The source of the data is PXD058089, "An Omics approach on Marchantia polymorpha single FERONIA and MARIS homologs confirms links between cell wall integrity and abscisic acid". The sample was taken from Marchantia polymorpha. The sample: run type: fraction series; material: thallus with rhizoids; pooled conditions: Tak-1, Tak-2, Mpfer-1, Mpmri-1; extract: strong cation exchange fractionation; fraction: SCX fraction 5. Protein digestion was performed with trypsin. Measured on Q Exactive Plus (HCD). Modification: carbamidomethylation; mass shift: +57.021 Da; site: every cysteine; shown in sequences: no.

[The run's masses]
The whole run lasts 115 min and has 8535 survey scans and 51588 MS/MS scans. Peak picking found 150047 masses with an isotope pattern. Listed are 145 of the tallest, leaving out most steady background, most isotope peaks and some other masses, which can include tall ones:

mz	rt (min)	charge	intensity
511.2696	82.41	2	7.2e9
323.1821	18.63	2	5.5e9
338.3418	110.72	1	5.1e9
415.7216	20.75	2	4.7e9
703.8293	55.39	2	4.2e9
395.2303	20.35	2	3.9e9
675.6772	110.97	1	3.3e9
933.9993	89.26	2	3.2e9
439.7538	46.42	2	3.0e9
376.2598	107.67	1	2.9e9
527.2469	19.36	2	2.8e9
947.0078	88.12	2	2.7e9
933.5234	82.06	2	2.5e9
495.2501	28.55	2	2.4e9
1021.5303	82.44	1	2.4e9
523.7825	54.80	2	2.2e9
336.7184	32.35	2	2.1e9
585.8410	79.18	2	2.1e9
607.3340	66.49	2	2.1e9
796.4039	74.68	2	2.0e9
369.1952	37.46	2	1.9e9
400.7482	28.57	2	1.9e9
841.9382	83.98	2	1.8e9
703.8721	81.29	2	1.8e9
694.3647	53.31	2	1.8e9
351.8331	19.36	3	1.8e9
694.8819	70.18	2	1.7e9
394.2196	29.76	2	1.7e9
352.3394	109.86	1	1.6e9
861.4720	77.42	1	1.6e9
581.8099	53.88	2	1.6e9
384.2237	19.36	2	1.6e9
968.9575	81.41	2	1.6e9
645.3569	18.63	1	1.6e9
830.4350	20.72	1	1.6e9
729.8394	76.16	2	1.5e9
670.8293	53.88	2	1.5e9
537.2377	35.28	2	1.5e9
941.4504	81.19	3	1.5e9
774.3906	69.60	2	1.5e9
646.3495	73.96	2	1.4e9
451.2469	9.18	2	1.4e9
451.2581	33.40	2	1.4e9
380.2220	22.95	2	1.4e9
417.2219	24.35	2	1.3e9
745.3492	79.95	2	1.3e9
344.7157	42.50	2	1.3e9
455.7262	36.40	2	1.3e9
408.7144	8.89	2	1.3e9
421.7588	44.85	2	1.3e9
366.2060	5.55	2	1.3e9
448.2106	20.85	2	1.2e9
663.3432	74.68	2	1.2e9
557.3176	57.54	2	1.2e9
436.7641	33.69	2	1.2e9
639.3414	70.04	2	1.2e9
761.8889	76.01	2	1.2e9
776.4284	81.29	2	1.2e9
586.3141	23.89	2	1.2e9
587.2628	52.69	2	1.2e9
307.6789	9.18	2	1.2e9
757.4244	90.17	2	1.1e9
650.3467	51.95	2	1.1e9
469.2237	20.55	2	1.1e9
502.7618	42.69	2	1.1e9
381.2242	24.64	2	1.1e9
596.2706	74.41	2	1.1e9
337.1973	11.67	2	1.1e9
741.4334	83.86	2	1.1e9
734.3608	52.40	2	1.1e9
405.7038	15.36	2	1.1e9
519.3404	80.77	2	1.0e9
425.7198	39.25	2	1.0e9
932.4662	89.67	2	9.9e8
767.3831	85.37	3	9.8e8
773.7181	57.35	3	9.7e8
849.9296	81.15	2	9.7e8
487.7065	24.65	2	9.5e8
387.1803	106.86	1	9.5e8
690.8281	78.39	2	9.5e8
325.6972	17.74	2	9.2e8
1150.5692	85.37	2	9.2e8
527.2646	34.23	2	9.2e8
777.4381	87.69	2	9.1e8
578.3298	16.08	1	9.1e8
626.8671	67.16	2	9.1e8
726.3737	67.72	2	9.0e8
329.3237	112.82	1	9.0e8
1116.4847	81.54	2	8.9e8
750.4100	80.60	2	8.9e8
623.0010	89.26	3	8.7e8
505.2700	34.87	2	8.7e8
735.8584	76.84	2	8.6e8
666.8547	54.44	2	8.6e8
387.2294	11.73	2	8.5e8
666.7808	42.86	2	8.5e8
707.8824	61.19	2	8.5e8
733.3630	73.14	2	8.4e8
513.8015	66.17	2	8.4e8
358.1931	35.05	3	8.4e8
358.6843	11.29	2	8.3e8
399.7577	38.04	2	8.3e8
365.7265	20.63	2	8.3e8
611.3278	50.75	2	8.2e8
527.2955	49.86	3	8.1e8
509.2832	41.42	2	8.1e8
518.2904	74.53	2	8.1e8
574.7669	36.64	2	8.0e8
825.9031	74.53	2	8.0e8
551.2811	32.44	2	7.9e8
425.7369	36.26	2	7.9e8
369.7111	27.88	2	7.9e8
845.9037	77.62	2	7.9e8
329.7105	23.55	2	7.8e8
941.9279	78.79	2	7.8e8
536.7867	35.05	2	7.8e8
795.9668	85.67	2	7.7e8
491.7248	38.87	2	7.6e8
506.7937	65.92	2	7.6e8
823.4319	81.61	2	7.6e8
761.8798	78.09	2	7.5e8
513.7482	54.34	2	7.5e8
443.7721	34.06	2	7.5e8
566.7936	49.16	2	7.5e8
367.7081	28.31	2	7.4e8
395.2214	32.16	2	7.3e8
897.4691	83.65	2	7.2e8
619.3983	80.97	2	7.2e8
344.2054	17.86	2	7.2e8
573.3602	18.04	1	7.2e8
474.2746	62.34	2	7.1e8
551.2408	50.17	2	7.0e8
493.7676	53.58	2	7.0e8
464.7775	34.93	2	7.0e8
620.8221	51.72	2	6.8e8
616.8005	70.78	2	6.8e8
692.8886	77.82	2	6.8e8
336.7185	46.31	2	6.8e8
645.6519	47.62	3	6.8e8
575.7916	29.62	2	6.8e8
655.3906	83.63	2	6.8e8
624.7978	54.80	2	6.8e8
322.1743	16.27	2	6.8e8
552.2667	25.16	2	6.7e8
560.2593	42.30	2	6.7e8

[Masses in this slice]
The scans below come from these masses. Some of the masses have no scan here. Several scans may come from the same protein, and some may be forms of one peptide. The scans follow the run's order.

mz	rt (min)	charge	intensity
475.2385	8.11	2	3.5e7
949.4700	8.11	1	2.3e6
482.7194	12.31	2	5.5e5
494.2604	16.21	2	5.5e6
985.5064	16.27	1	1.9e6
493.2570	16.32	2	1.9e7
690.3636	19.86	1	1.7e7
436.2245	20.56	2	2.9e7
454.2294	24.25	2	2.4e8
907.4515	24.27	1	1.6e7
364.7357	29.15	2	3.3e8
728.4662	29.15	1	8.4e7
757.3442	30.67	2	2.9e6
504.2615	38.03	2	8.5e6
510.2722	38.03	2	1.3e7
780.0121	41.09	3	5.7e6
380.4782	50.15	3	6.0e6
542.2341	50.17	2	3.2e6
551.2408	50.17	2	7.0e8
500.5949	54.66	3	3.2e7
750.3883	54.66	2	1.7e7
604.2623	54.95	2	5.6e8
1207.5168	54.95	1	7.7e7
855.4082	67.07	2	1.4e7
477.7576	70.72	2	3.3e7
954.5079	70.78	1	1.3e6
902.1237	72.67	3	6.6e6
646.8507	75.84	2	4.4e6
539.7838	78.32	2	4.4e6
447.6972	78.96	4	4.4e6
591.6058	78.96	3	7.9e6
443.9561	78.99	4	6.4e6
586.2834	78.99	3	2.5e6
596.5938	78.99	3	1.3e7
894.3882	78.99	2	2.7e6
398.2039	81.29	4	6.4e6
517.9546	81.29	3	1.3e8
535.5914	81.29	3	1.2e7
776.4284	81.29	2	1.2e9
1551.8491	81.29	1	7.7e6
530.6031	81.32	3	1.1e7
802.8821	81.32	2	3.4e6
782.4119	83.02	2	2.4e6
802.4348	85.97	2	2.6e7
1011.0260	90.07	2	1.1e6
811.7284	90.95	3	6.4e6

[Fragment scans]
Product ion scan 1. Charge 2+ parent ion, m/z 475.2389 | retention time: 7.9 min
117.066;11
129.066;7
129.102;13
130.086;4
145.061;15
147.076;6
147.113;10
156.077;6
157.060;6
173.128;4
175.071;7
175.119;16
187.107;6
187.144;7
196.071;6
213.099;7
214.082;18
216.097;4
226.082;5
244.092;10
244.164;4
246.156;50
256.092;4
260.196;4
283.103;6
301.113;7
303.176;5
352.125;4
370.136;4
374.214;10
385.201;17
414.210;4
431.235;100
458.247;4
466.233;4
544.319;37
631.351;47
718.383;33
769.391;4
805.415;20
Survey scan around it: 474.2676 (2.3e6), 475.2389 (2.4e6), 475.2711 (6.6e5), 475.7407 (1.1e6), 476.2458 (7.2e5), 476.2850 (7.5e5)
Assignment: GSSSSIGAQR
Assignment confidence: 99%
Next best: none in contention
From: Histidine-containing phosphotransfer protein (AXG93_2752s2180, A0A176VV06)
Ion assignments: 431.235 [y4] | 631.351 [y6] | 544.319 [y5] | 718.383 [y7] | 805.415 [y8] | 214.082 [b3-H2O] | 175.119 [y1] | 145.061 [b2] | 117.066 [a2] | 374.214 [y3] | 175.071 [internal-SS] | 301.113 [b4-H2O] | 129.066 [internal-GA] | 157.060 [internal-SS-H2O] | 147.076 [internal-SS-CO] | 303.176 [y2] | 414.210 [y4-NH3] | 466.233 [precursor-H2O++]

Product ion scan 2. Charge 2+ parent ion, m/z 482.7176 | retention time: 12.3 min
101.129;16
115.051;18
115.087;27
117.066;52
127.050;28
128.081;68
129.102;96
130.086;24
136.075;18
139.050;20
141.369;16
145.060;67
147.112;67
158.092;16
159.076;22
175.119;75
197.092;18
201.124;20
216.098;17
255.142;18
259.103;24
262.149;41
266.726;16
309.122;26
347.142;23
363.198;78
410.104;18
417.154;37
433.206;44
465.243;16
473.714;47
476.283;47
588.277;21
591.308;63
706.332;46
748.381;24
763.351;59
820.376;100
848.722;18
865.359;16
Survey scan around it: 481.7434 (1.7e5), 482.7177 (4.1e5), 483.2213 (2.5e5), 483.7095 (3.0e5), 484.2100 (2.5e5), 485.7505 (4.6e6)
Assignment: GSGGDDLTSR
Assignment confidence: 90%
Next best: none in contention
From: Histidine-containing phosphotransfer protein (AXG93_2752s2180, A0A176VV06)
Ion assignments: 820.376 [y8] | 363.198 [y3] | 175.119 [y1] | 145.060 [b2] | 591.308 [y5] | 763.351 [y7] | 117.066 [a2] | 473.714 [precursor-H2O++] | 476.283 [y4] | 706.332 [y6] | 262.149 [y2] | 127.050 [b2-H2O] | 259.103 [b4] | 115.051 [internal-GG] | 158.092 [y1-NH3]

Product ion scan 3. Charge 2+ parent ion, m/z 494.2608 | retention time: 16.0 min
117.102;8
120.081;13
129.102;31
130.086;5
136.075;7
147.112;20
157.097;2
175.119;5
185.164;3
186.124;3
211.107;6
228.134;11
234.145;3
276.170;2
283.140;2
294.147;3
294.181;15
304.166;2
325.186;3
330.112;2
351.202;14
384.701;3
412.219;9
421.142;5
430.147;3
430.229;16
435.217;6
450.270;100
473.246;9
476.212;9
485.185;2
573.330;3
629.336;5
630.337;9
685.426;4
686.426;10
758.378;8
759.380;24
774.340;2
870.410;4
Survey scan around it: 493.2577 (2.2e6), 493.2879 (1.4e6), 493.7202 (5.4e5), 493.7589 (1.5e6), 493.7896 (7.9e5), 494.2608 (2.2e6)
Assignment: VQEGVGGPSR as its M+2 isotope
Assignment confidence: 80%
Next best: none in contention
From: Histidine-containing phosphotransfer protein (AXG93_2752s2180, A0A176VV06), if the peptide is right
Ion assignments: 759.380 [y8 M+1] | 228.134 [b2] | 630.337 [y7 M+1] | 473.246 [y5] | 758.378 [y8] | 211.107 [b2-NH3] | 175.119 [y1] | 629.336 [y7]

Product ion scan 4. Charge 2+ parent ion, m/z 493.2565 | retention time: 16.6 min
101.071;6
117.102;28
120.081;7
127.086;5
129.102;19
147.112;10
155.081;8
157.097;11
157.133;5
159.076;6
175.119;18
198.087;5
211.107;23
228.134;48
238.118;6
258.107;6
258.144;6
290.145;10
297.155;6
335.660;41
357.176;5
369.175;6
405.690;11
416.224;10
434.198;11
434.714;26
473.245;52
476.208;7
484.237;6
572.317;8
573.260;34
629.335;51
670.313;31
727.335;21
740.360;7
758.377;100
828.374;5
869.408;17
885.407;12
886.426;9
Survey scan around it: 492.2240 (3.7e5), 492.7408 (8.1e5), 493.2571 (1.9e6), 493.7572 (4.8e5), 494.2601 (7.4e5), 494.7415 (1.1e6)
Assignment: VQEGVGGPSR
Assignment confidence: 99%
Next best: none in contention
From: Histidine-containing phosphotransfer protein (AXG93_2752s2180, A0A176VV06)
Ion assignments: 758.377 [y8] | 473.245 [y5] | 629.335 [y7] | 228.134 [b2] | 434.714 [y9-H2O++] | 211.107 [b2-NH3] | 129.102 [internal-GV-CO] | 175.119 [y1] | 869.408 [y9-NH3] | 157.097 [internal-GV] | 416.224 [y4] | 572.317 [y6] | 155.081 [internal-GP] | 740.360 [y8-H2O] | 258.107 [internal-QE] | 101.071 [imm Q] | 127.086 [internal-GP-CO] | 357.176 [b3]

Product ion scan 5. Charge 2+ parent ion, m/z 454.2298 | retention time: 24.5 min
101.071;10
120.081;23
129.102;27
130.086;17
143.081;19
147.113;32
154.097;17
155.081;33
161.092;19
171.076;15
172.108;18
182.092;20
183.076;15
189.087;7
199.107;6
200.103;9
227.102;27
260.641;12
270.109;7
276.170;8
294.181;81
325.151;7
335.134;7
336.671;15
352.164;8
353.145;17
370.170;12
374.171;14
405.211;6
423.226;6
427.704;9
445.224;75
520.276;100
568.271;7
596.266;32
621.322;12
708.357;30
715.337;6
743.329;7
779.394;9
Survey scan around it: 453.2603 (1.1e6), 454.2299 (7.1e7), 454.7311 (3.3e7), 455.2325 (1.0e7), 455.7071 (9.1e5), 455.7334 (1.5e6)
Assignment: QASTPEFK
Assignment confidence: 99%
Next best: none in contention
From: Serine hydroxymethyltransferase (AXG93_3384s1220, A0A176WEH5)
Ion assignments: 520.276 [y4] | 294.181 [y2] | 445.224 [precursor-H2O++] | 596.266 [b6-H2O] | 147.113 [y1] | 708.357 [y6] | 129.102 [y1-H2O] | 227.102 [internal-PE] | 120.081 [imm F] | 182.092 [b2-H2O] | 161.092 [internal-ST-CO] | 172.108 [a2] | 130.086 [y1-NH3] | 171.076 [internal-ST-H2O] | 183.076 [b2-NH3] | 374.171 [internal-PEF] | 260.641 [y4++] | 621.322 [y5] | 370.170 [b4-H2O] | 101.071 [a1] | 779.394 [y7] | 200.103 [b2] | 276.170 [y2-H2O] | 270.109 [b3-NH3] | 189.087 [internal-ST] | 743.329 [b7-H2O] | 423.226 [y3] | 405.211 [y3-H2O] | 199.107 [internal-TP]

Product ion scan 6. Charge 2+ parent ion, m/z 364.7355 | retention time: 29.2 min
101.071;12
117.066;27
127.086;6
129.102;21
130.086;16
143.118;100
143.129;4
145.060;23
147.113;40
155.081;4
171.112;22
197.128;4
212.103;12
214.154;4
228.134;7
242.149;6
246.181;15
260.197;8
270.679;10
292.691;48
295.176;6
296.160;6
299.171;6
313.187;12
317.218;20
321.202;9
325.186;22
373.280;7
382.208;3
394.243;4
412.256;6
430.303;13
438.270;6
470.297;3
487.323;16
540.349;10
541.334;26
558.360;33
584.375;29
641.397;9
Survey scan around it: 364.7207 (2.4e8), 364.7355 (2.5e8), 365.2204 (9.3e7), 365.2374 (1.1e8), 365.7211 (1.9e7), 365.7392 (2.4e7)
Assignment: AVQIAVK
Assignment confidence: 99%
Next best: none in contention
From: Serine hydroxymethyltransferase (AXG93_3384s1220, A0A176WEH5)
Ion assignments: 143.118 [a2] | 147.113 [y1] | 558.360 [y5] | 541.334 [y5-NH3] | 171.112 [b2] | 129.102 [y1-H2O] | 317.218 [y3] | 130.086 [y1-NH3] | 246.181 [y2] | 430.303 [y4] | 313.187 [internal-QIA] | 101.071 [imm Q] | 228.134 [internal-VQ] | 242.149 [internal-QI] | 299.171 [b3] | 412.256 [b4] | 214.154 [internal-QI-CO] | 394.243 [b4-H2O]
Likely co-fragmented peptide: SGPNLLK/2 at m/z 364.72, with 145.060 [b2] | 260.197 [y2] | 373.280 [y3] | 487.323 [y4] | 584.375 [y5] | 641.397 [y6]

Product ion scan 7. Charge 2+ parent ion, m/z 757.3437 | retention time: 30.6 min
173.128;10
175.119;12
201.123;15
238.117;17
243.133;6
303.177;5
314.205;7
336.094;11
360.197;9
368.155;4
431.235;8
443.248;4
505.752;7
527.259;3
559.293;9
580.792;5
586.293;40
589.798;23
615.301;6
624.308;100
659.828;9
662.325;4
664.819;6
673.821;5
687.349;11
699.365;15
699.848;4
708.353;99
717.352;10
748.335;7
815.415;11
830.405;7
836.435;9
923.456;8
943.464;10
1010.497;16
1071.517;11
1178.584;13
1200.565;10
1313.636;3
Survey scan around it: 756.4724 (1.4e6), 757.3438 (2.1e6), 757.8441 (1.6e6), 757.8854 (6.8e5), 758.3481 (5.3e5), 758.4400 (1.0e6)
Assignment: PAS(ph)PASSHLPEGQR
Assignment confidence: 99%
Next best: none in contention
From: Histidine-containing phosphotransfer protein (AXG93_2752s2180, A0A176VV06)
Ion assignments: 624.308 [y12-H3PO4++] | 708.353 [precursor-H3PO4++] | 586.293 [y5] | 589.798 [y11++] | 238.117 [b3-H3PO4] | 1010.497 [y9] | 1178.584 [y11] | 175.119 [y1] | 336.094 [b3] | 360.197 [y3] | 659.828 [y13-H3PO4++] | 836.435 [y7] | 923.456 [y8] | 830.405 [b9-H3PO4] | 505.752 [y9++] | 748.335 [precursor-H2O++] | 580.792 [y11-H2O++] | 303.177 [y2]

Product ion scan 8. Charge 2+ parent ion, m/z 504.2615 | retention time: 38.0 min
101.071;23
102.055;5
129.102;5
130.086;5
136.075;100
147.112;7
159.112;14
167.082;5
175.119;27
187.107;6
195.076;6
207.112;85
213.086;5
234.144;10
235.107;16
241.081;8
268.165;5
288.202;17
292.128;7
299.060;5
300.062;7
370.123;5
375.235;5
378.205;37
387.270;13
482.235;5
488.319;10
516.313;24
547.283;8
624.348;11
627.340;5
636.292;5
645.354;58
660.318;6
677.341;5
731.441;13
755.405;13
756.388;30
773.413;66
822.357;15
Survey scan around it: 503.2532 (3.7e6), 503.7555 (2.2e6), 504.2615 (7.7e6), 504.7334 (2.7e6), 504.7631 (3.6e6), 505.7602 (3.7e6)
Assignment: AYQEQ(deam)VLR
Assignment confidence: 99%
Next best: none in contention
From: Serine hydroxymethyltransferase (AXG93_3384s1220, A0A176WEH5)
Ion assignments: 136.075 [imm Y] | 207.112 [a2] | 773.413 [y6] | 645.354 [y5] | 378.205 [y6-H2O++] | 756.388 [y6-NH3] | 175.119 [y1] | 516.313 [y4] | 101.071 [imm Q] | 288.202 [y2] | 235.107 [b2] | 387.270 [y3] | 755.405 [y6-H2O] | 292.128 [internal-YQ] | 102.055 [imm E] | 627.340 [y5-H2O]

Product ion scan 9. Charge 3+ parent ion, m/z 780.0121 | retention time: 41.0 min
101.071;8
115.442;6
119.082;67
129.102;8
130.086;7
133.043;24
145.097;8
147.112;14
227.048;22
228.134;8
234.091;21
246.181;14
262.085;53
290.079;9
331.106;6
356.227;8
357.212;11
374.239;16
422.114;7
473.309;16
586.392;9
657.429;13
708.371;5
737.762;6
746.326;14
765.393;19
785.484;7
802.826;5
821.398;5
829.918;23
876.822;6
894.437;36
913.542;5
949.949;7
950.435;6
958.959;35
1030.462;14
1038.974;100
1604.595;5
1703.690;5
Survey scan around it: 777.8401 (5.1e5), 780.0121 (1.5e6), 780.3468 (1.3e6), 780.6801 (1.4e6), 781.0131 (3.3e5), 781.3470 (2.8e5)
Assignment: TCCEEENREGCQQALVQVK
Assignment confidence: 99%
Next best: none in contention
From: Histidine-containing phosphotransfer protein (AXG93_2752s2180, A0A176VV06)
Ion assignments: 1038.974 [y17++] | 262.085 [b2] | 894.437 [y15++] | 958.959 [y16++] | 133.043 [imm C(cam)] | 829.918 [y14++] | 234.091 [a2] | 765.393 [y13++] | 374.239 [y3] | 473.309 [y4] | 147.112 [y1] | 746.326 [y18+++] | 246.181 [y2] | 1030.462 [y17-NH3++] | 657.429 [y6] | 357.212 [y3-NH3] | 586.392 [y5] | 290.079 [internal-CE] | 129.102 [y1-H2O] | 228.134 [internal-VQ] | 356.227 [y3-H2O] | 101.071 [imm Q] | 949.949 [y16-H2O++] | 422.114 [b3] | 785.484 [y7] | 130.086 [y1-NH3] | 876.822 [b14++] | 913.542 [y8] | 708.371 [y12++] | 821.398 [y14-NH3++]

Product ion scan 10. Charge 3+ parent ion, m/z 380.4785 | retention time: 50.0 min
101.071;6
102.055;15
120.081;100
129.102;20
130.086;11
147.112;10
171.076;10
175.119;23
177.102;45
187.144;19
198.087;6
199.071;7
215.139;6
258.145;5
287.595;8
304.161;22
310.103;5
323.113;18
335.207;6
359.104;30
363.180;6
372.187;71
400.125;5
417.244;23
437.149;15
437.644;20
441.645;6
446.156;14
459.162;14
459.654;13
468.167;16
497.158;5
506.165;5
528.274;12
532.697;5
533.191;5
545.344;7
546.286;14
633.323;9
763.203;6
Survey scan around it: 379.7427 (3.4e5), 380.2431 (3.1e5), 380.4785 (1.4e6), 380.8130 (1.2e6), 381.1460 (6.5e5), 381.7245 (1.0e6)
Assignment: GFTEEDFEK + a calcium ion in place of two protons (+37.947 Da) (site open)
Assignment confidence: 40%
Next best: none in contention
From: Serine hydroxymethyltransferase (AXG93_3384s1220, A0A176WEH5), if the peptide is right
Ion assignments: 120.081 [imm F] | 177.102 [a2] | 129.102 [y1-H2O] | 468.167 [y7++] | 102.055 [imm E] | 459.162 [y7-H2O++] | 459.654 [y7-NH3++] | 130.086 [y1-NH3] | 147.112 [y1] | 258.145 [y2-H2O] | 532.697 [y8-H2O++] | 533.191 [y8-NH3++]

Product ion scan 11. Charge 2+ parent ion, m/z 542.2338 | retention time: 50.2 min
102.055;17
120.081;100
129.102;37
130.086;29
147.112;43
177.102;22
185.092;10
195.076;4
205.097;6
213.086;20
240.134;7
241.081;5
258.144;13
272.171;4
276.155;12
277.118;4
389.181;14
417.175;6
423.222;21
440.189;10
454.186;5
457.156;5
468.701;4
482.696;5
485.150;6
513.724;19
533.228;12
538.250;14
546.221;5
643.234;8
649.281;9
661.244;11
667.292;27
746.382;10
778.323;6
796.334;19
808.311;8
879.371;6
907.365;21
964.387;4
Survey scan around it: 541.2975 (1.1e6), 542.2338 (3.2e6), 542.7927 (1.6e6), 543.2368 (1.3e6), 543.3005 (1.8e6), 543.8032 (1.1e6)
Assignment: GFT(-h2o)EEDFEK
Assignment confidence: 90%
Next best: none in contention
From: Serine hydroxymethyltransferase (AXG93_3384s1220, A0A176WEH5)
Ion assignments: 120.081 [imm F] | 147.112 [y1] | 129.102 [y1-H2O] | 130.086 [y1-NH3] | 667.292 [y5] | 177.102 [a2] | 423.222 [y3] | 213.086 [internal-T(-h2o)E] | 513.724 [y8++] | 796.334 [y6] | 102.055 [imm E] | 389.181 [a4] | 538.250 [y4] | 258.144 [y2-H2O] | 276.155 [y2] | 533.228 [precursor-H2O++] | 661.244 [b6] | 185.092 [internal-T(-h2o)E-CO] | 440.189 [y7++] | 649.281 [y5-H2O] | 808.311 [b7] | 643.234 [b6-H2O] | 778.323 [y6-H2O] | 417.175 [b4] | 205.097 [b2] | 879.371 [y7] | 546.221 [b5] | 457.156 [internal-T(-h2o)EED] | 195.076 [internal-T(-h2o)E-H2O] | 277.118 [internal-FE]

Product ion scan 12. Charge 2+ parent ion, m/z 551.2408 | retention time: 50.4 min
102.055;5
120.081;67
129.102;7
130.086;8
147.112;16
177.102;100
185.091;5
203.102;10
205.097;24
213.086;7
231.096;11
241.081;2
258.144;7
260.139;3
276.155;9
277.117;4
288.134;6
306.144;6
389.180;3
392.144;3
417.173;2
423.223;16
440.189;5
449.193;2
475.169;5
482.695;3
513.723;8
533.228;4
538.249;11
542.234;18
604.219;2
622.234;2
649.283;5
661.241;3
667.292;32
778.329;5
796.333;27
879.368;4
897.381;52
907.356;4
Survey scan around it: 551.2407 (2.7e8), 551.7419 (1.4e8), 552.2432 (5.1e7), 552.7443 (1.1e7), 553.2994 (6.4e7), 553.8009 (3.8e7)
Against scan 11, the neutral mass is about 18.01 Da heavier. Shared peaks include that scan's b2, y1, y2, y3, y4, y5 and y6. Shifted by that mass, divided by the ion's charge: that scan's y7 to 897.381, y7++ to 449.193.
Assignment: GFTEEDFEK
Assignment confidence: 99%
Next best: none in contention
From: Serine hydroxymethyltransferase (AXG93_3384s1220, A0A176WEH5)
Ion assignments: 177.102 [a2] | 120.081 [imm F] | 897.381 [y7] | 667.292 [y5] | 796.333 [y6] | 205.097 [b2] | 542.234 [precursor-H2O++] | 423.223 [y3] | 147.112 [y1] | 231.096 [internal-TE] | 538.249 [y4] | 203.102 [internal-TE-CO] | 276.155 [y2] | 130.086 [y1-NH3] | 513.723 [y8-H2O++] | 129.102 [y1-H2O] | 213.086 [internal-TE-H2O] | 258.144 [y2-H2O] | 306.144 [b3] | 288.134 [b3-H2O] | 440.189 [y7-H2O++] | 102.055 [imm E] | 649.283 [y5-H2O] | 778.329 [y6-H2O] | 475.169 [internal-TEED] | 277.117 [internal-FE] | 879.368 [y7-H2O] | 392.144 [internal-EDF] | 661.241 [b6-H2O] | 417.173 [b4-H2O] | 449.193 [y7++]

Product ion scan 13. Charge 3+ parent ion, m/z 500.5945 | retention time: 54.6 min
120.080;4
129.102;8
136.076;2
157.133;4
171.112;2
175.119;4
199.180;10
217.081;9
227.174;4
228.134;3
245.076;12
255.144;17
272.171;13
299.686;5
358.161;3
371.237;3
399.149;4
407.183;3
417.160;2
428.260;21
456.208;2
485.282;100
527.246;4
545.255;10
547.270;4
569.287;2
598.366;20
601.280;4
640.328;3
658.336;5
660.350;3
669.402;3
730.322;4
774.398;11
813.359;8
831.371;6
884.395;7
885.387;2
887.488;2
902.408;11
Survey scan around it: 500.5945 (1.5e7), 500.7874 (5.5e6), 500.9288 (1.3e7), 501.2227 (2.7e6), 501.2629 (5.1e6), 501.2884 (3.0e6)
Assignment: DELKDETALGGVPR
Assignment confidence: 99%
Next best: none in contention
From: Core Histone H2A/H2B/H3 domain-containing protein (Mp_1g04550, A0AAF6ALH4)
Ion assignments: 485.282 [y5] | 428.260 [y4] | 598.366 [y6] | 255.144 [y2-NH3] | 272.171 [y2] | 245.076 [b2] | 902.408 [b8] | 217.081 [a2] | 813.359 [b7-H2O] | 884.395 [b8-H2O] | 831.371 [b7] | 299.686 [y6++] | 730.322 [b6] | 175.119 [y1] | 601.280 [b5] | 669.402 [y7] | 407.183 [b7-H2O++] | 358.161 [b3] | 228.134 [internal-LGG] | 371.237 [y3] | 417.160 [internal-DETA] | 885.387 [b8-NH3] | 171.112 [internal-LG]

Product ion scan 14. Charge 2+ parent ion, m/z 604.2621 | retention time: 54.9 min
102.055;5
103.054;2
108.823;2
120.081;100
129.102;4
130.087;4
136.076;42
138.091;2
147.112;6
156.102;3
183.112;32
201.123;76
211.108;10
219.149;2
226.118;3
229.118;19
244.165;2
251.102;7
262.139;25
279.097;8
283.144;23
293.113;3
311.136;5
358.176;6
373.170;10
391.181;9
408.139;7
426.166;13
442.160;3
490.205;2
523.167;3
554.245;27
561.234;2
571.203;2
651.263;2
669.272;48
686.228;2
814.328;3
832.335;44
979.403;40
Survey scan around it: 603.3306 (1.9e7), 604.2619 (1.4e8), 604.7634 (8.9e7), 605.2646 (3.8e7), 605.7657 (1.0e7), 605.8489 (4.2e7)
Assignment: EVFYDYEDK
Assignment confidence: 99%
Next best: none in contention
From: Serine hydroxymethyltransferase (AXG93_3384s1220, A0A176WEH5)
Ion assignments: 120.081 [imm F] | 201.123 [a2] | 669.272 [y5] | 832.335 [y6] | 136.076 [imm Y] | 979.403 [y7] | 554.245 [y4] | 262.139 [y2] | 283.144 [internal-FY-CO] | 229.118 [b2] | 426.166 [internal-FYD] | 373.170 [y3-H2O] | 211.108 [b2-H2O] | 391.181 [y3] | 279.097 [internal-YD] | 408.139 [internal-DYE] | 251.102 [internal-YD-CO] | 147.112 [y1] | 358.176 [b3-H2O] | 102.055 [a1] | 311.136 [internal-FY] | 129.102 [y1-H2O] | 130.087 [y1-NH3] | 293.113 [internal-YE] | 523.167 [internal-DYED] | 442.160 [internal-YDY] | 814.328 [y6-H2O] | 490.205 [y7++] | 571.203 [internal-YDYE] | 651.263 [y5-H2O]

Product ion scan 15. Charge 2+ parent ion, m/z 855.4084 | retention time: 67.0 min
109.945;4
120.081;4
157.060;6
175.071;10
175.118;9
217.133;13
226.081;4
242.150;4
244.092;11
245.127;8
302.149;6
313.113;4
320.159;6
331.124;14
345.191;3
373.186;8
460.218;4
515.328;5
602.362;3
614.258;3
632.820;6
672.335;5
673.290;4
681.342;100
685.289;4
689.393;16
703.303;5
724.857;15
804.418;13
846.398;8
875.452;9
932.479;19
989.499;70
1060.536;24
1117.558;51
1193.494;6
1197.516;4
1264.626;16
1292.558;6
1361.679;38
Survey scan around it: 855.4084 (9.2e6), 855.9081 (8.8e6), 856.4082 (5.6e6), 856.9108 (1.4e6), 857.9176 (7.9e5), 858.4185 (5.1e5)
Assignment: SSSSPFGAGGADSSGGLIR
Assignment confidence: 99%
Next best: none in contention
From: Histidine-containing phosphotransfer protein (AXG93_2752s2180, A0A176VV06)
Ion assignments: 681.342 [y15++] | 989.499 [y11] | 1117.558 [y13] | 1361.679 [y15] | 1060.536 [y12] | 932.479 [y10] | 689.393 [y7] | 1264.626 [y14] | 724.857 [y16++] | 331.124 [b4-H2O] | 217.133 [internal-PF-CO] | 804.418 [y8] | 244.092 [b3-H2O] | 175.071 [b2] | 175.118 [y1] | 875.452 [y9] | 245.127 [internal-PF] | 846.398 [precursor-H2O++] | 373.186 [internal-PFGA] | 302.149 [internal-PFG] | 632.820 [y14++] | 157.060 [b2-H2O] | 703.303 [b8-H2O] | 672.335 [y15-H2O++] | 515.328 [y5] | 120.081 [imm F] | 602.362 [y6]

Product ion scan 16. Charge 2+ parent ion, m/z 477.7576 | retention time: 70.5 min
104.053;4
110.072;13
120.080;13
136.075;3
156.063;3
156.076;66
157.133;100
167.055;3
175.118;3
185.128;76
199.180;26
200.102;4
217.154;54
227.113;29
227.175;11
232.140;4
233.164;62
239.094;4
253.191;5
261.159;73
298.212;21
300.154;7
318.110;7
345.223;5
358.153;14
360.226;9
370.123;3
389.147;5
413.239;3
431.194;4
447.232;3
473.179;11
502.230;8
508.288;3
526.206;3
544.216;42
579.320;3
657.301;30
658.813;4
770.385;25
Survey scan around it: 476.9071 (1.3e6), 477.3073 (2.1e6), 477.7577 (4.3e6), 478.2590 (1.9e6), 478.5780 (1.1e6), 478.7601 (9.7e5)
Assignment: AILLADMAH
Assignment confidence: 99%
Next best: none in contention
From: Serine hydroxymethyltransferase (AXG93_3384s1220, A0A176WEH5)
Ion assignments: 157.133 [a2] | 185.128 [b2] | 156.076 [y1] | 544.216 [y5] | 657.301 [y6] | 227.113 [y2] | 199.180 [internal-IL-CO] | 770.385 [y7] | 298.212 [b3] | 358.153 [y3] | 110.072 [imm H] | 227.175 [internal-IL] | 473.179 [y4] | 318.110 [internal-ADM] | 300.154 [internal-LAD] | 389.147 [internal-ADMA] | 431.194 [internal-LADM] | 104.053 [imm M] | 526.206 [y5-H2O] | 413.239 [internal-LLAD]

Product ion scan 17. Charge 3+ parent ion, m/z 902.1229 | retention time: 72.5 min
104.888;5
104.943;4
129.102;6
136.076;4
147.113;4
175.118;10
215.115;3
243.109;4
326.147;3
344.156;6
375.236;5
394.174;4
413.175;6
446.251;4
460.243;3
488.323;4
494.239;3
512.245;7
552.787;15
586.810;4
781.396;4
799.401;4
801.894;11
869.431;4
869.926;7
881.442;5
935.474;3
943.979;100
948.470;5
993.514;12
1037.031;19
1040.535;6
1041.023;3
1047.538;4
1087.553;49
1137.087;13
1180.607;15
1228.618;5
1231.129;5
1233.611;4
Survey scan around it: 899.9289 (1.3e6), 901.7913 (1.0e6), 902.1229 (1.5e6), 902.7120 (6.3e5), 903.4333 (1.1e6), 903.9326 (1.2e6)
Assignment: GGGATSVTSVPSSASSVVPSASVAVDRDR as its M+1 isotope
Assignment confidence: 90%
Next best: none in contention
From: Histidine-containing phosphotransfer protein (AXG93_2752s2180, A0A176VV06)
Ion assignments: 943.979 [y19++] | 1087.553 [y22++] | 1037.031 [y21++] | 1180.607 [y24++] | 1137.087 [y23++] | 993.514 [y20++] | 175.118 [y1] | 512.245 [b7-H2O] | 344.156 [b5] | 413.175 [b6-H2O] | 1231.129 [y25++] | 799.401 [b10-H2O] | 586.810 [y11++] | 446.251 [y3] | 243.109 [b4] | 935.474 [y19-NH3++] | 326.147 [b5-H2O] | 215.115 [y3-NH3++]

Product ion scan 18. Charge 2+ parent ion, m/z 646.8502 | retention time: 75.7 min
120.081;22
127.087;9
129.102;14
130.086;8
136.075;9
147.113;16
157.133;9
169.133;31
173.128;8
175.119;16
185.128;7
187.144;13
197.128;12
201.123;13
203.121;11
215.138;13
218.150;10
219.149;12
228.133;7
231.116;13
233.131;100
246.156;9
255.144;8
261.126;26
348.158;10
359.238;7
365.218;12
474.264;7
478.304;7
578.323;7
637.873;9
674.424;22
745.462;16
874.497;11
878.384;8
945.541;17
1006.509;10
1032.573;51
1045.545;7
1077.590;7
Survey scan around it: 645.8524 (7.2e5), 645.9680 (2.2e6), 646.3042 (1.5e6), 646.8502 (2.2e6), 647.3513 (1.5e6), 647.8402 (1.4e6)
Assignment: M(ox)ISAEAPVLFAK
Assignment confidence: 99%
Next best: none in contention
From: Core Histone H2A/H2B/H3 domain-containing protein (Mp_1g04550, A0AAF6ALH4)
Ion assignments: 233.131 [a2] | 1032.573 [y10] | 261.126 [b2] | 674.424 [y6] | 120.081 [imm F] | 945.541 [y9] | 147.113 [y1] | 745.462 [y7] | 129.102 [y1-H2O] | 201.123 [y2-NH3] | 365.218 [y3] | 197.128 [b2-CH4SO] | 874.497 [y8] | 348.158 [b3] | 218.150 [y2] | 130.086 [y1-NH3] | 478.304 [y4]

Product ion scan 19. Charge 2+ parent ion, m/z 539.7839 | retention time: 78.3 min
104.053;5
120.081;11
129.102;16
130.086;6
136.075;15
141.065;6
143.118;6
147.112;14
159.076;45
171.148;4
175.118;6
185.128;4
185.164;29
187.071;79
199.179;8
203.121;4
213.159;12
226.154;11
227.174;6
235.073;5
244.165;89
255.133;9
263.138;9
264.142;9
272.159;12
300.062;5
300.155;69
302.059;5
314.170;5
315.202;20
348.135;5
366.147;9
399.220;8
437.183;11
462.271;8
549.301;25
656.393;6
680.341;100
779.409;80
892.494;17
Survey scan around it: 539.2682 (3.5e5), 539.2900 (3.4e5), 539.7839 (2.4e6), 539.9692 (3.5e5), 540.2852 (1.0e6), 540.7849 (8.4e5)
Assignment: DALVMSFAPK
Assignment confidence: 99%
Next best: none in contention
From: Methyltransferase (AXG93_3569s1100, A0A176WJV7)
Ion assignments: 680.341 [y6] | 244.165 [y2] | 779.409 [y7] | 187.071 [b2] | 300.155 [b3] | 159.076 [a2] | 185.164 [internal-LV-CO] | 549.301 [y5] | 315.202 [y3] | 892.494 [y8] | 129.102 [y1-H2O] | 147.112 [y1] | 213.159 [internal-LV] | 272.159 [a3] | 437.183 [internal-MSFA] | 226.154 [y2-H2O] | 120.081 [imm F] | 366.147 [internal-MSF] | 462.271 [y4] | 399.220 [b4] | 130.086 [y1-NH3] | 348.135 [internal-MSF-H2O] | 104.053 [imm M] | 185.128 [internal-AL]

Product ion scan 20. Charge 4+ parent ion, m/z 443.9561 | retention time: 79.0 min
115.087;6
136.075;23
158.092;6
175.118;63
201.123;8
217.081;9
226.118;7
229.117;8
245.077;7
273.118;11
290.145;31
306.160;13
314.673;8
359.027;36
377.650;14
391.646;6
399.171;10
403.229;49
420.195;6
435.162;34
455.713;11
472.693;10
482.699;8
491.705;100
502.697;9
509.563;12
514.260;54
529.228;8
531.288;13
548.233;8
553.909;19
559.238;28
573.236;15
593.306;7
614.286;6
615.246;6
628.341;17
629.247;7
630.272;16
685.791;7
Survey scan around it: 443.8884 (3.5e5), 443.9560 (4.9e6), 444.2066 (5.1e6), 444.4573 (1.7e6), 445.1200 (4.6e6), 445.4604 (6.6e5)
Assignment: LDESTGLIDYPQIDR, carrying a calcium ion in place of two protons (+37.947 Da) at an undetermined site
Assignment confidence: 90%
Next best: none in contention
From: Serine hydroxymethyltransferase (AXG93_3384s1220, A0A176WEH5)
Ion assignments: 175.118 [y1] | 514.260 [y4-NH3] | 403.229 [y3] | 290.145 [y2] | 136.075 [imm Y] | 628.341 [y5] | 531.288 [y4] | 306.160 [y5-NH3++] | 273.118 [y2-NH3] | 472.693 [y7++] | 217.081 [internal-ES] | 529.228 [y8++] | 314.673 [y5++] | 229.117 [b2] | 201.123 [a2] | 226.118 [internal-PQ] | 245.077 [internal-DE] | 158.092 [y1-NH3] | 614.286 [y10++]

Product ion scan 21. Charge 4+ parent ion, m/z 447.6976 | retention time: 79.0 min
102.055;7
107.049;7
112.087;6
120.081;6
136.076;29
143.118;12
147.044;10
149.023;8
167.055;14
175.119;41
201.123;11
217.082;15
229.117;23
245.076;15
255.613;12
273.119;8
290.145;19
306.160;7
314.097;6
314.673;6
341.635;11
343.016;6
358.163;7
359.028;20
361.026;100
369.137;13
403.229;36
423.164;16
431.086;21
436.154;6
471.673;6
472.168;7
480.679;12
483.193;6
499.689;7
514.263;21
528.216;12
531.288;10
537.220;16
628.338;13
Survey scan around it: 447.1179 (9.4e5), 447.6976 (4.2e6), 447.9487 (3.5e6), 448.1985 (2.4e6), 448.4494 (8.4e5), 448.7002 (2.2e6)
Compared with scan 20, this peptide measures about 14.97 Da heavier. The peaks in common include that scan's b2, y1, y2, y3, y4, y5 and y5++.
Assignment: LDESTGLIDYPQIDR with an iron(III) ion in place of three protons (+52.911 Da) (unlocalised)
Assignment confidence: 90%
Next best: none in contention
From: Serine hydroxymethyltransferase (AXG93_3384s1220, A0A176WEH5)
Ion assignments: 175.119 [y1] | 403.229 [y3] | 136.076 [imm Y] | 229.117 [b2] | 514.263 [y4-NH3] | 290.145 [y2] | 628.338 [y5] | 201.123 [a2] | 531.288 [y4] | 273.119 [y2-NH3] | 358.163 [b3] | 102.055 [imm E] | 306.160 [y5-NH3++] | 112.087 [imm R-NH3] | 314.673 [y5++]

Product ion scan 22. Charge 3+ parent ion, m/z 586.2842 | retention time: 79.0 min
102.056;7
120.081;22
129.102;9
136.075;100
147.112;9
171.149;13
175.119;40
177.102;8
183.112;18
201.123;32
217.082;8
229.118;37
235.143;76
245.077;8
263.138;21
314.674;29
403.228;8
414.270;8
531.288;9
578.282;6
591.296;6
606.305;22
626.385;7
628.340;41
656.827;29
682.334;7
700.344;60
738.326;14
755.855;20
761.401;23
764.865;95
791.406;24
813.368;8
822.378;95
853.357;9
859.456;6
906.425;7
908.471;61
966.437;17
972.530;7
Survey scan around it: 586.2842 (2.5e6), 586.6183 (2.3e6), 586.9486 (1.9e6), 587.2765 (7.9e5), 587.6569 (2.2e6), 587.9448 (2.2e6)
Assignment: no peptide assigned

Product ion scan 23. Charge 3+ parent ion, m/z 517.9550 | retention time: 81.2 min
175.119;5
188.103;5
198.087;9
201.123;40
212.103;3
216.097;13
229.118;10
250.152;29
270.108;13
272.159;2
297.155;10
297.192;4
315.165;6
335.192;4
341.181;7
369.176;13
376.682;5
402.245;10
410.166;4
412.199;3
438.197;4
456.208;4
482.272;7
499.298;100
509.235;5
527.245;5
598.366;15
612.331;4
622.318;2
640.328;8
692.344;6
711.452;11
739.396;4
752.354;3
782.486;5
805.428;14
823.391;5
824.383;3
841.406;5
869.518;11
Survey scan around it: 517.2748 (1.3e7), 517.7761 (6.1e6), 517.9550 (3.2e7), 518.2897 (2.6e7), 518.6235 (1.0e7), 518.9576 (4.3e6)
Assignment: NTVPGDVSALVPGGIR
Assignment confidence: 98%
Next best: none in contention
From: Serine hydroxymethyltransferase (AXG93_3384s1220, A0A176WEH5)
Ion assignments: 499.298 [y5] | 201.123 [internal-TV] | 250.152 [y5++] | 598.366 [y6] | 270.108 [internal-PGD] | 216.097 [b2] | 369.176 [internal-VPGD] | 711.452 [y7] | 869.518 [y9] | 297.155 [b3-H2O] | 402.245 [y4] | 198.087 [b2-H2O] | 482.272 [y5-NH3] | 315.165 [b3] | 782.486 [y8] | 188.103 [a2] | 823.391 [b9-H2O] | 527.245 [internal-PGDVSA] | 175.119 [y1] | 841.406 [b9] | 456.208 [internal-PGDVS] | 824.383 [b9-NH3] | 752.354 [b8-H2O] | 212.103 [internal-PGG] | 272.159 [internal-SAL]

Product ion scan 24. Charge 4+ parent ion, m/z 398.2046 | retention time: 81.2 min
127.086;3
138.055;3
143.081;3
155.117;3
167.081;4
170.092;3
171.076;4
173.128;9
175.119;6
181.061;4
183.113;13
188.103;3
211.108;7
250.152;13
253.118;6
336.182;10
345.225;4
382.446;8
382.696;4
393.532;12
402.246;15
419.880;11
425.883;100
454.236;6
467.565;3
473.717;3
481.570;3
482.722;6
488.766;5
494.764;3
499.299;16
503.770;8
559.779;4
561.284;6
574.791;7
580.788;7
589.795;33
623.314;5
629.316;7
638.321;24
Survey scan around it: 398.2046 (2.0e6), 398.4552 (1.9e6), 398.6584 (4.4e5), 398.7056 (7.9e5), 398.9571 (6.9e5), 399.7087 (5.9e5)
Assignment: none found

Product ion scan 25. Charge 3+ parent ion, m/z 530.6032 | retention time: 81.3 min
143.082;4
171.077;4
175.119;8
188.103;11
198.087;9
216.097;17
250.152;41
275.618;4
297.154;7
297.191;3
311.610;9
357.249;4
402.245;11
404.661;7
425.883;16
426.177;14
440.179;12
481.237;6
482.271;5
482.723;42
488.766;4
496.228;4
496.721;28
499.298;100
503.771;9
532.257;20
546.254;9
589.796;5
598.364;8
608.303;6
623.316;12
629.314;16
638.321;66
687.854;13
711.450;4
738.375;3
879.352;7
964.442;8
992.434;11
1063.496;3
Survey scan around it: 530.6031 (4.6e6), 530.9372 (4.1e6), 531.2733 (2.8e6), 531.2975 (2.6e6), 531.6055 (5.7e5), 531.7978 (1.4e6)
Against scan 23, this peptide measures about 37.94 Da heavier. The peaks in common include that scan's b2, y1, y4, y5, y5++, y6 and y7. Shifted by that mass: scan 23's b9 to 879.352.
Assignment: NTVPGDVSALVPGGIR with a calcium ion in place of two protons (+37.947 Da) (unlocalised)
Assignment confidence: 90%
Next best: none in contention
From: Serine hydroxymethyltransferase (AXG93_3384s1220, A0A176WEH5)
Ion assignments: 499.298 [y5] | 638.321 [y13++] | 250.152 [y5++] | 216.097 [b2] | 629.314 [y13-H2O++] | 425.883 [y13+++] | 687.854 [y14++] | 992.434 [b10] | 188.103 [a2] | 402.245 [y4] | 198.087 [b2-H2O] | 598.364 [y6] | 964.442 [a10] | 175.119 [y1] | 879.352 [b9] | 297.154 [b3-H2O] | 482.271 [y5-NH3] | 589.796 [y12++] | 711.450 [y7] | 738.375 [y15++]

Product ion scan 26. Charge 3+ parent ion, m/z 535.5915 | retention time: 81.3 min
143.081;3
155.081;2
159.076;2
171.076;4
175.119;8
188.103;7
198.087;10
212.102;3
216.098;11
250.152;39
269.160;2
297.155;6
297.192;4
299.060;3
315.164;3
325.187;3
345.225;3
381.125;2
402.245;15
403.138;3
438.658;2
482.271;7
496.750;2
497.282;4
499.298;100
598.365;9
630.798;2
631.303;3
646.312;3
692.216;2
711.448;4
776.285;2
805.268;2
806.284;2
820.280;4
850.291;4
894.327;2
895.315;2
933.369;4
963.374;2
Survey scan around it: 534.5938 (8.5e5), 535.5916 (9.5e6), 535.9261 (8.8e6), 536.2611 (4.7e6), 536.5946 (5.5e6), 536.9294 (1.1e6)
Against scan 23, this peptide measures about 52.91 Da heavier. Recurring here: that scan's b2, b3, y1, y4, y5, y5++, y6 and y7.
Assignment: NTVPGDVSALVPGGIR with an iron(III) ion in place of three protons (+52.911 Da) (unlocalised)
Assignment confidence: 90%
Next best: none in contention
From: Serine hydroxymethyltransferase (AXG93_3384s1220, A0A176WEH5)
Ion assignments: 499.298 [y5] | 250.152 [y5++] | 402.245 [y4] | 216.098 [b2] | 198.087 [b2-H2O] | 598.365 [y6] | 175.119 [y1] | 188.103 [a2] | 482.271 [y5-NH3] | 297.155 [b3-H2O] | 711.448 [y7] | 212.102 [internal-PGG] | 315.164 [b3] | 345.225 [y3] | 325.187 [internal-PGGI] | 159.076 [internal-SA] | 155.081 [internal-PG] | 805.268 [b8-H2O]

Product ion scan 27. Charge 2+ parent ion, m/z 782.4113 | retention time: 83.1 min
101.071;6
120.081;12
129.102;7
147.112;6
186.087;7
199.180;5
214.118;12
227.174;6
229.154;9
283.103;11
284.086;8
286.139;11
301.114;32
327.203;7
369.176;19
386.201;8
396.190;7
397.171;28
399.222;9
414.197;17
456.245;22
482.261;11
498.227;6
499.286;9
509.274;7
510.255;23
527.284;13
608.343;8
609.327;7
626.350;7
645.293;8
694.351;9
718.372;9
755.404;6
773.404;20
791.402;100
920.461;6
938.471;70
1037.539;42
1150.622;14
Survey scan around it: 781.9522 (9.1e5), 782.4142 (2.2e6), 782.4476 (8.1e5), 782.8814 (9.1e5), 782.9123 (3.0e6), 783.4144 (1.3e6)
Assignment: QGDLLVFPGGGTQFK
Assignment confidence: 99%
Next best: none in contention
From: Methyltransferase (AXG93_3569s1100, A0A176WJV7)
Ion assignments: 791.402 [y8] | 938.471 [y9] | 1037.539 [y10] | 301.114 [b3] | 397.171 [b4-NH3] | 510.255 [b5-NH3] | 414.197 [b4] | 1150.622 [y11] | 527.284 [b5] | 120.081 [imm F] | 283.103 [b3-H2O] | 286.139 [internal-GDL] | 499.286 [a5] | 399.222 [internal-GDLL] | 694.351 [y7] | 284.086 [b3-NH3] | 608.343 [b6-H2O] | 386.201 [a4] | 509.274 [b5-H2O] | 396.190 [b4-H2O] | 609.327 [b6-NH3] | 129.102 [y1-H2O] | 626.350 [b6] | 186.087 [b2] | 920.461 [y9-H2O] | 147.112 [y1] | 755.404 [b7-H2O] | 498.227 [internal-PGGGTQ] | 101.071 [a1] | 227.174 [internal-LL] | 199.180 [internal-LL-CO]

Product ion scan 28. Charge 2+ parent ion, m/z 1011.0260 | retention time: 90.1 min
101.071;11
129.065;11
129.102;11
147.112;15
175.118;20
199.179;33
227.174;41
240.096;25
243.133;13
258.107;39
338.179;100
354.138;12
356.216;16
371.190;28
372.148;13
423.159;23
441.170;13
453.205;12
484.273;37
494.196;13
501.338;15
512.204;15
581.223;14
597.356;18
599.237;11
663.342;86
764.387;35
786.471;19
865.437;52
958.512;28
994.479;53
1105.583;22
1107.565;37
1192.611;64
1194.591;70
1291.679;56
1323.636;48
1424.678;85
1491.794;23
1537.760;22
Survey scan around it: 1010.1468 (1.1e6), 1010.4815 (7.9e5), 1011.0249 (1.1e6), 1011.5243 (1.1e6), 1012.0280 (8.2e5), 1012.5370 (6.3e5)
Assignment: LLEQLTESLETTPIDYR
Assignment confidence: 99%
Next best: none in contention
From: Histidine-containing phosphotransfer protein (AXG93_2752s2180, A0A176VV06)
Ion assignments: 338.179 [y2] | 663.342 [y5] | 1424.678 [y12] | 1194.591 [y10] | 994.479 [y8] | 865.437 [y7] | 1323.636 [y11] | 227.174 [b2] | 258.107 [internal-EQ] | 1107.565 [y9] | 484.273 [b4] | 764.387 [y6] | 199.179 [a2] | 371.190 [internal-LEQ] | 240.096 [internal-EQ-H2O] | 1537.760 [y13] | 175.118 [y1] | 597.356 [b5] | 356.216 [b3] | 243.133 [internal-LE] | 453.205 [y3] | 101.071 [imm Q]

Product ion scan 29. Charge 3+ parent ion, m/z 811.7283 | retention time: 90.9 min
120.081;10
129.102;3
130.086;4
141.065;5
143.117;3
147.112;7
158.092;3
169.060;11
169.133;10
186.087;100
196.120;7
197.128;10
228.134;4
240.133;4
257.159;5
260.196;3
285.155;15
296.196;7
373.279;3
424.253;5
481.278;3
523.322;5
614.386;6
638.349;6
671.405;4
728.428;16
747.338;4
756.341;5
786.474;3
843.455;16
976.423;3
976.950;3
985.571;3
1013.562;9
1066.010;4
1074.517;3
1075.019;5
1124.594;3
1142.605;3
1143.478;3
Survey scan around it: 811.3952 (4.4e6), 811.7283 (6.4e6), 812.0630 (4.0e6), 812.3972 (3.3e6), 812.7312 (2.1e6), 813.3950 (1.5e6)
Assignment: unknown

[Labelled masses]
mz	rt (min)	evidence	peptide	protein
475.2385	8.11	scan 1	GSSSSIGAQR	Histidine-containing phosphotransfer protein (A0A176VV06)
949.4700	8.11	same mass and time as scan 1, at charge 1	GSSSSIGAQR	Histidine-containing phosphotransfer protein (A0A176VV06)
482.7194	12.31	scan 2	GSGGDDLTSR	Histidine-containing phosphotransfer protein (A0A176VV06)
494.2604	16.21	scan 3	VQEGVGGPSR as its M+2 isotope (uncertain)	Histidine-containing phosphotransfer protein (A0A176VV06), if the peptide is right
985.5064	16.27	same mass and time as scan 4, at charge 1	VQEGVGGPSR	Histidine-containing phosphotransfer protein (A0A176VV06)
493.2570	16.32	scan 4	VQEGVGGPSR	Histidine-containing phosphotransfer protein (A0A176VV06)
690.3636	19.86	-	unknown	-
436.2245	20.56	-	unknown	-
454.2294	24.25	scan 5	QASTPEFK	Serine hydroxymethyltransferase (A0A176WEH5)
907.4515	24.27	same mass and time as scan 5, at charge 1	QASTPEFK	Serine hydroxymethyltransferase (A0A176WEH5)
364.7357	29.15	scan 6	AVQIAVK	Serine hydroxymethyltransferase (A0A176WEH5)
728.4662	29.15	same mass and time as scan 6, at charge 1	AVQIAVK	Serine hydroxymethyltransferase (A0A176WEH5)
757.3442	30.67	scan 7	PAS(ph)PASSHLPEGQR	Histidine-containing phosphotransfer protein (A0A176VV06)
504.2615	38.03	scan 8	AYQEQ(deam)VLR	Serine hydroxymethyltransferase (A0A176WEH5)
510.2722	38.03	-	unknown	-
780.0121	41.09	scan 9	TCCEEENREGCQQALVQVK	Histidine-containing phosphotransfer protein (A0A176VV06)
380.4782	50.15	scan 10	GFTEEDFEK plus a calcium ion in place of two protons (+37.947 Da), site not determined (only a guess)	Serine hydroxymethyltransferase (A0A176WEH5), if the peptide is right
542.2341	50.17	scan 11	GFT(-h2o)EEDFEK	Serine hydroxymethyltransferase (A0A176WEH5)
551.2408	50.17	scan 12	GFTEEDFEK	Serine hydroxymethyltransferase (A0A176WEH5)
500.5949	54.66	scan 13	DELKDETALGGVPR	Core Histone H2A/H2B/H3 domain-containing protein (A0AAF6ALH4)
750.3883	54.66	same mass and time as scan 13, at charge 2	DELKDETALGGVPR	Core Histone H2A/H2B/H3 domain-containing protein (A0AAF6ALH4)
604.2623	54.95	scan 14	EVFYDYEDK	Serine hydroxymethyltransferase (A0A176WEH5)
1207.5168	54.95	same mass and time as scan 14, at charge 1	EVFYDYEDK	Serine hydroxymethyltransferase (A0A176WEH5)
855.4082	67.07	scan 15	SSSSPFGAGGADSSGGLIR	Histidine-containing phosphotransfer protein (A0A176VV06)
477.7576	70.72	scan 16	AILLADMAH	Serine hydroxymethyltransferase (A0A176WEH5)
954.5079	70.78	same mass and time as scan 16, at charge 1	AILLADMAH	Serine hydroxymethyltransferase (A0A176WEH5)
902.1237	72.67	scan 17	GGGATSVTSVPSSASSVVPSASVAVDRDR as its M+1 isotope	Histidine-containing phosphotransfer protein (A0A176VV06)
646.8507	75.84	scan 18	M(ox)ISAEAPVLFAK	Core Histone H2A/H2B/H3 domain-containing protein (A0AAF6ALH4)
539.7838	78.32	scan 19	DALVMSFAPK	Methyltransferase (A0A176WJV7)
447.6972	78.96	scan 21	LDESTGLIDYPQIDR with an iron(III) ion in place of three protons (+52.911 Da); the site is not settled	Serine hydroxymethyltransferase (A0A176WEH5)
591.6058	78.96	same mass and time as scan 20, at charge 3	LDESTGLIDYPQIDR with a calcium ion in place of two protons (+37.947 Da) (unlocalised)	Serine hydroxymethyltransferase (A0A176WEH5)
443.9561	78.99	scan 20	LDESTGLIDYPQIDR, carrying a calcium ion in place of two protons (+37.947 Da) at an undetermined site	Serine hydroxymethyltransferase (A0A176WEH5)
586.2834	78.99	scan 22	unknown	-
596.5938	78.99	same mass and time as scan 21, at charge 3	LDESTGLIDYPQIDR and an iron(III) ion in place of three protons (+52.911 Da), position not fixed by the fragments	Serine hydroxymethyltransferase (A0A176WEH5)
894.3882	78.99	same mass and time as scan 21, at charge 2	LDESTGLIDYPQIDR with an iron(III) ion in place of three protons (+52.911 Da) (unlocalised)	Serine hydroxymethyltransferase (A0A176WEH5)
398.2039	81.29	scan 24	unknown	-
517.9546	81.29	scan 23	NTVPGDVSALVPGGIR	Serine hydroxymethyltransferase (A0A176WEH5)
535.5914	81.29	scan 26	NTVPGDVSALVPGGIR, carrying an iron(III) ion in place of three protons (+52.911 Da) at an undetermined site	Serine hydroxymethyltransferase (A0A176WEH5)
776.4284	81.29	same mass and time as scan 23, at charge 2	NTVPGDVSALVPGGIR	Serine hydroxymethyltransferase (A0A176WEH5)
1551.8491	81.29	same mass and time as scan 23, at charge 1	NTVPGDVSALVPGGIR	Serine hydroxymethyltransferase (A0A176WEH5)
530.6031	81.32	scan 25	NTVPGDVSALVPGGIR, carrying a calcium ion in place of two protons (+37.947 Da) at an undetermined site	Serine hydroxymethyltransferase (A0A176WEH5)
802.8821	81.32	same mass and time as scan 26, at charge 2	NTVPGDVSALVPGGIR plus an iron(III) ion in place of three protons (+52.911 Da), site not determined	Serine hydroxymethyltransferase (A0A176WEH5)
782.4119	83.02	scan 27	QGDLLVFPGGGTQFK	Methyltransferase (A0A176WJV7)
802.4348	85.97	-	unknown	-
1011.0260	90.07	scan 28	LLEQLTESLETTPIDYR	Histidine-containing phosphotransfer protein (A0A176VV06)
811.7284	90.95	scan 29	unknown	-

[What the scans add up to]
- Scans 1, 2, 4, 7, 9, 15, 17 and 28: 8 peptides of Histidine-containing phosphotransfer protein (AXG93_2752s2180, A0A176VV06). These scans cover residues 2-44, 49-58, 79-107, 167-183, 194-203 and 213-231 of its 262 residues. Scan 3 may belong here too.
- Scans 5, 6, 8, 11, 12, 14, 16, 20, 21, 23, 25 and 26: 8 peptides of Serine hydroxymethyltransferase (AXG93_3384s1220, A0A176WEH5). These scans cover residues 210-224, 259-267, 318-326, 353-368, 422-437, 447-455 and 463-469 of its 524 residues. Scan 10 may belong here too.
- Scans 13 and 18: 2 peptides of Core Histone H2A/H2B/H3 domain-containing protein (Mp_1g04550, A0AAF6ALH4). These scans cover residues 118-129 and 179-192 of its 285 residues.
- Scans 19 and 27: 2 peptides of Methyltransferase (AXG93_3569s1100, A0A176WJV7). These scans cover residues 346-360 and 404-413 of its 783 residues.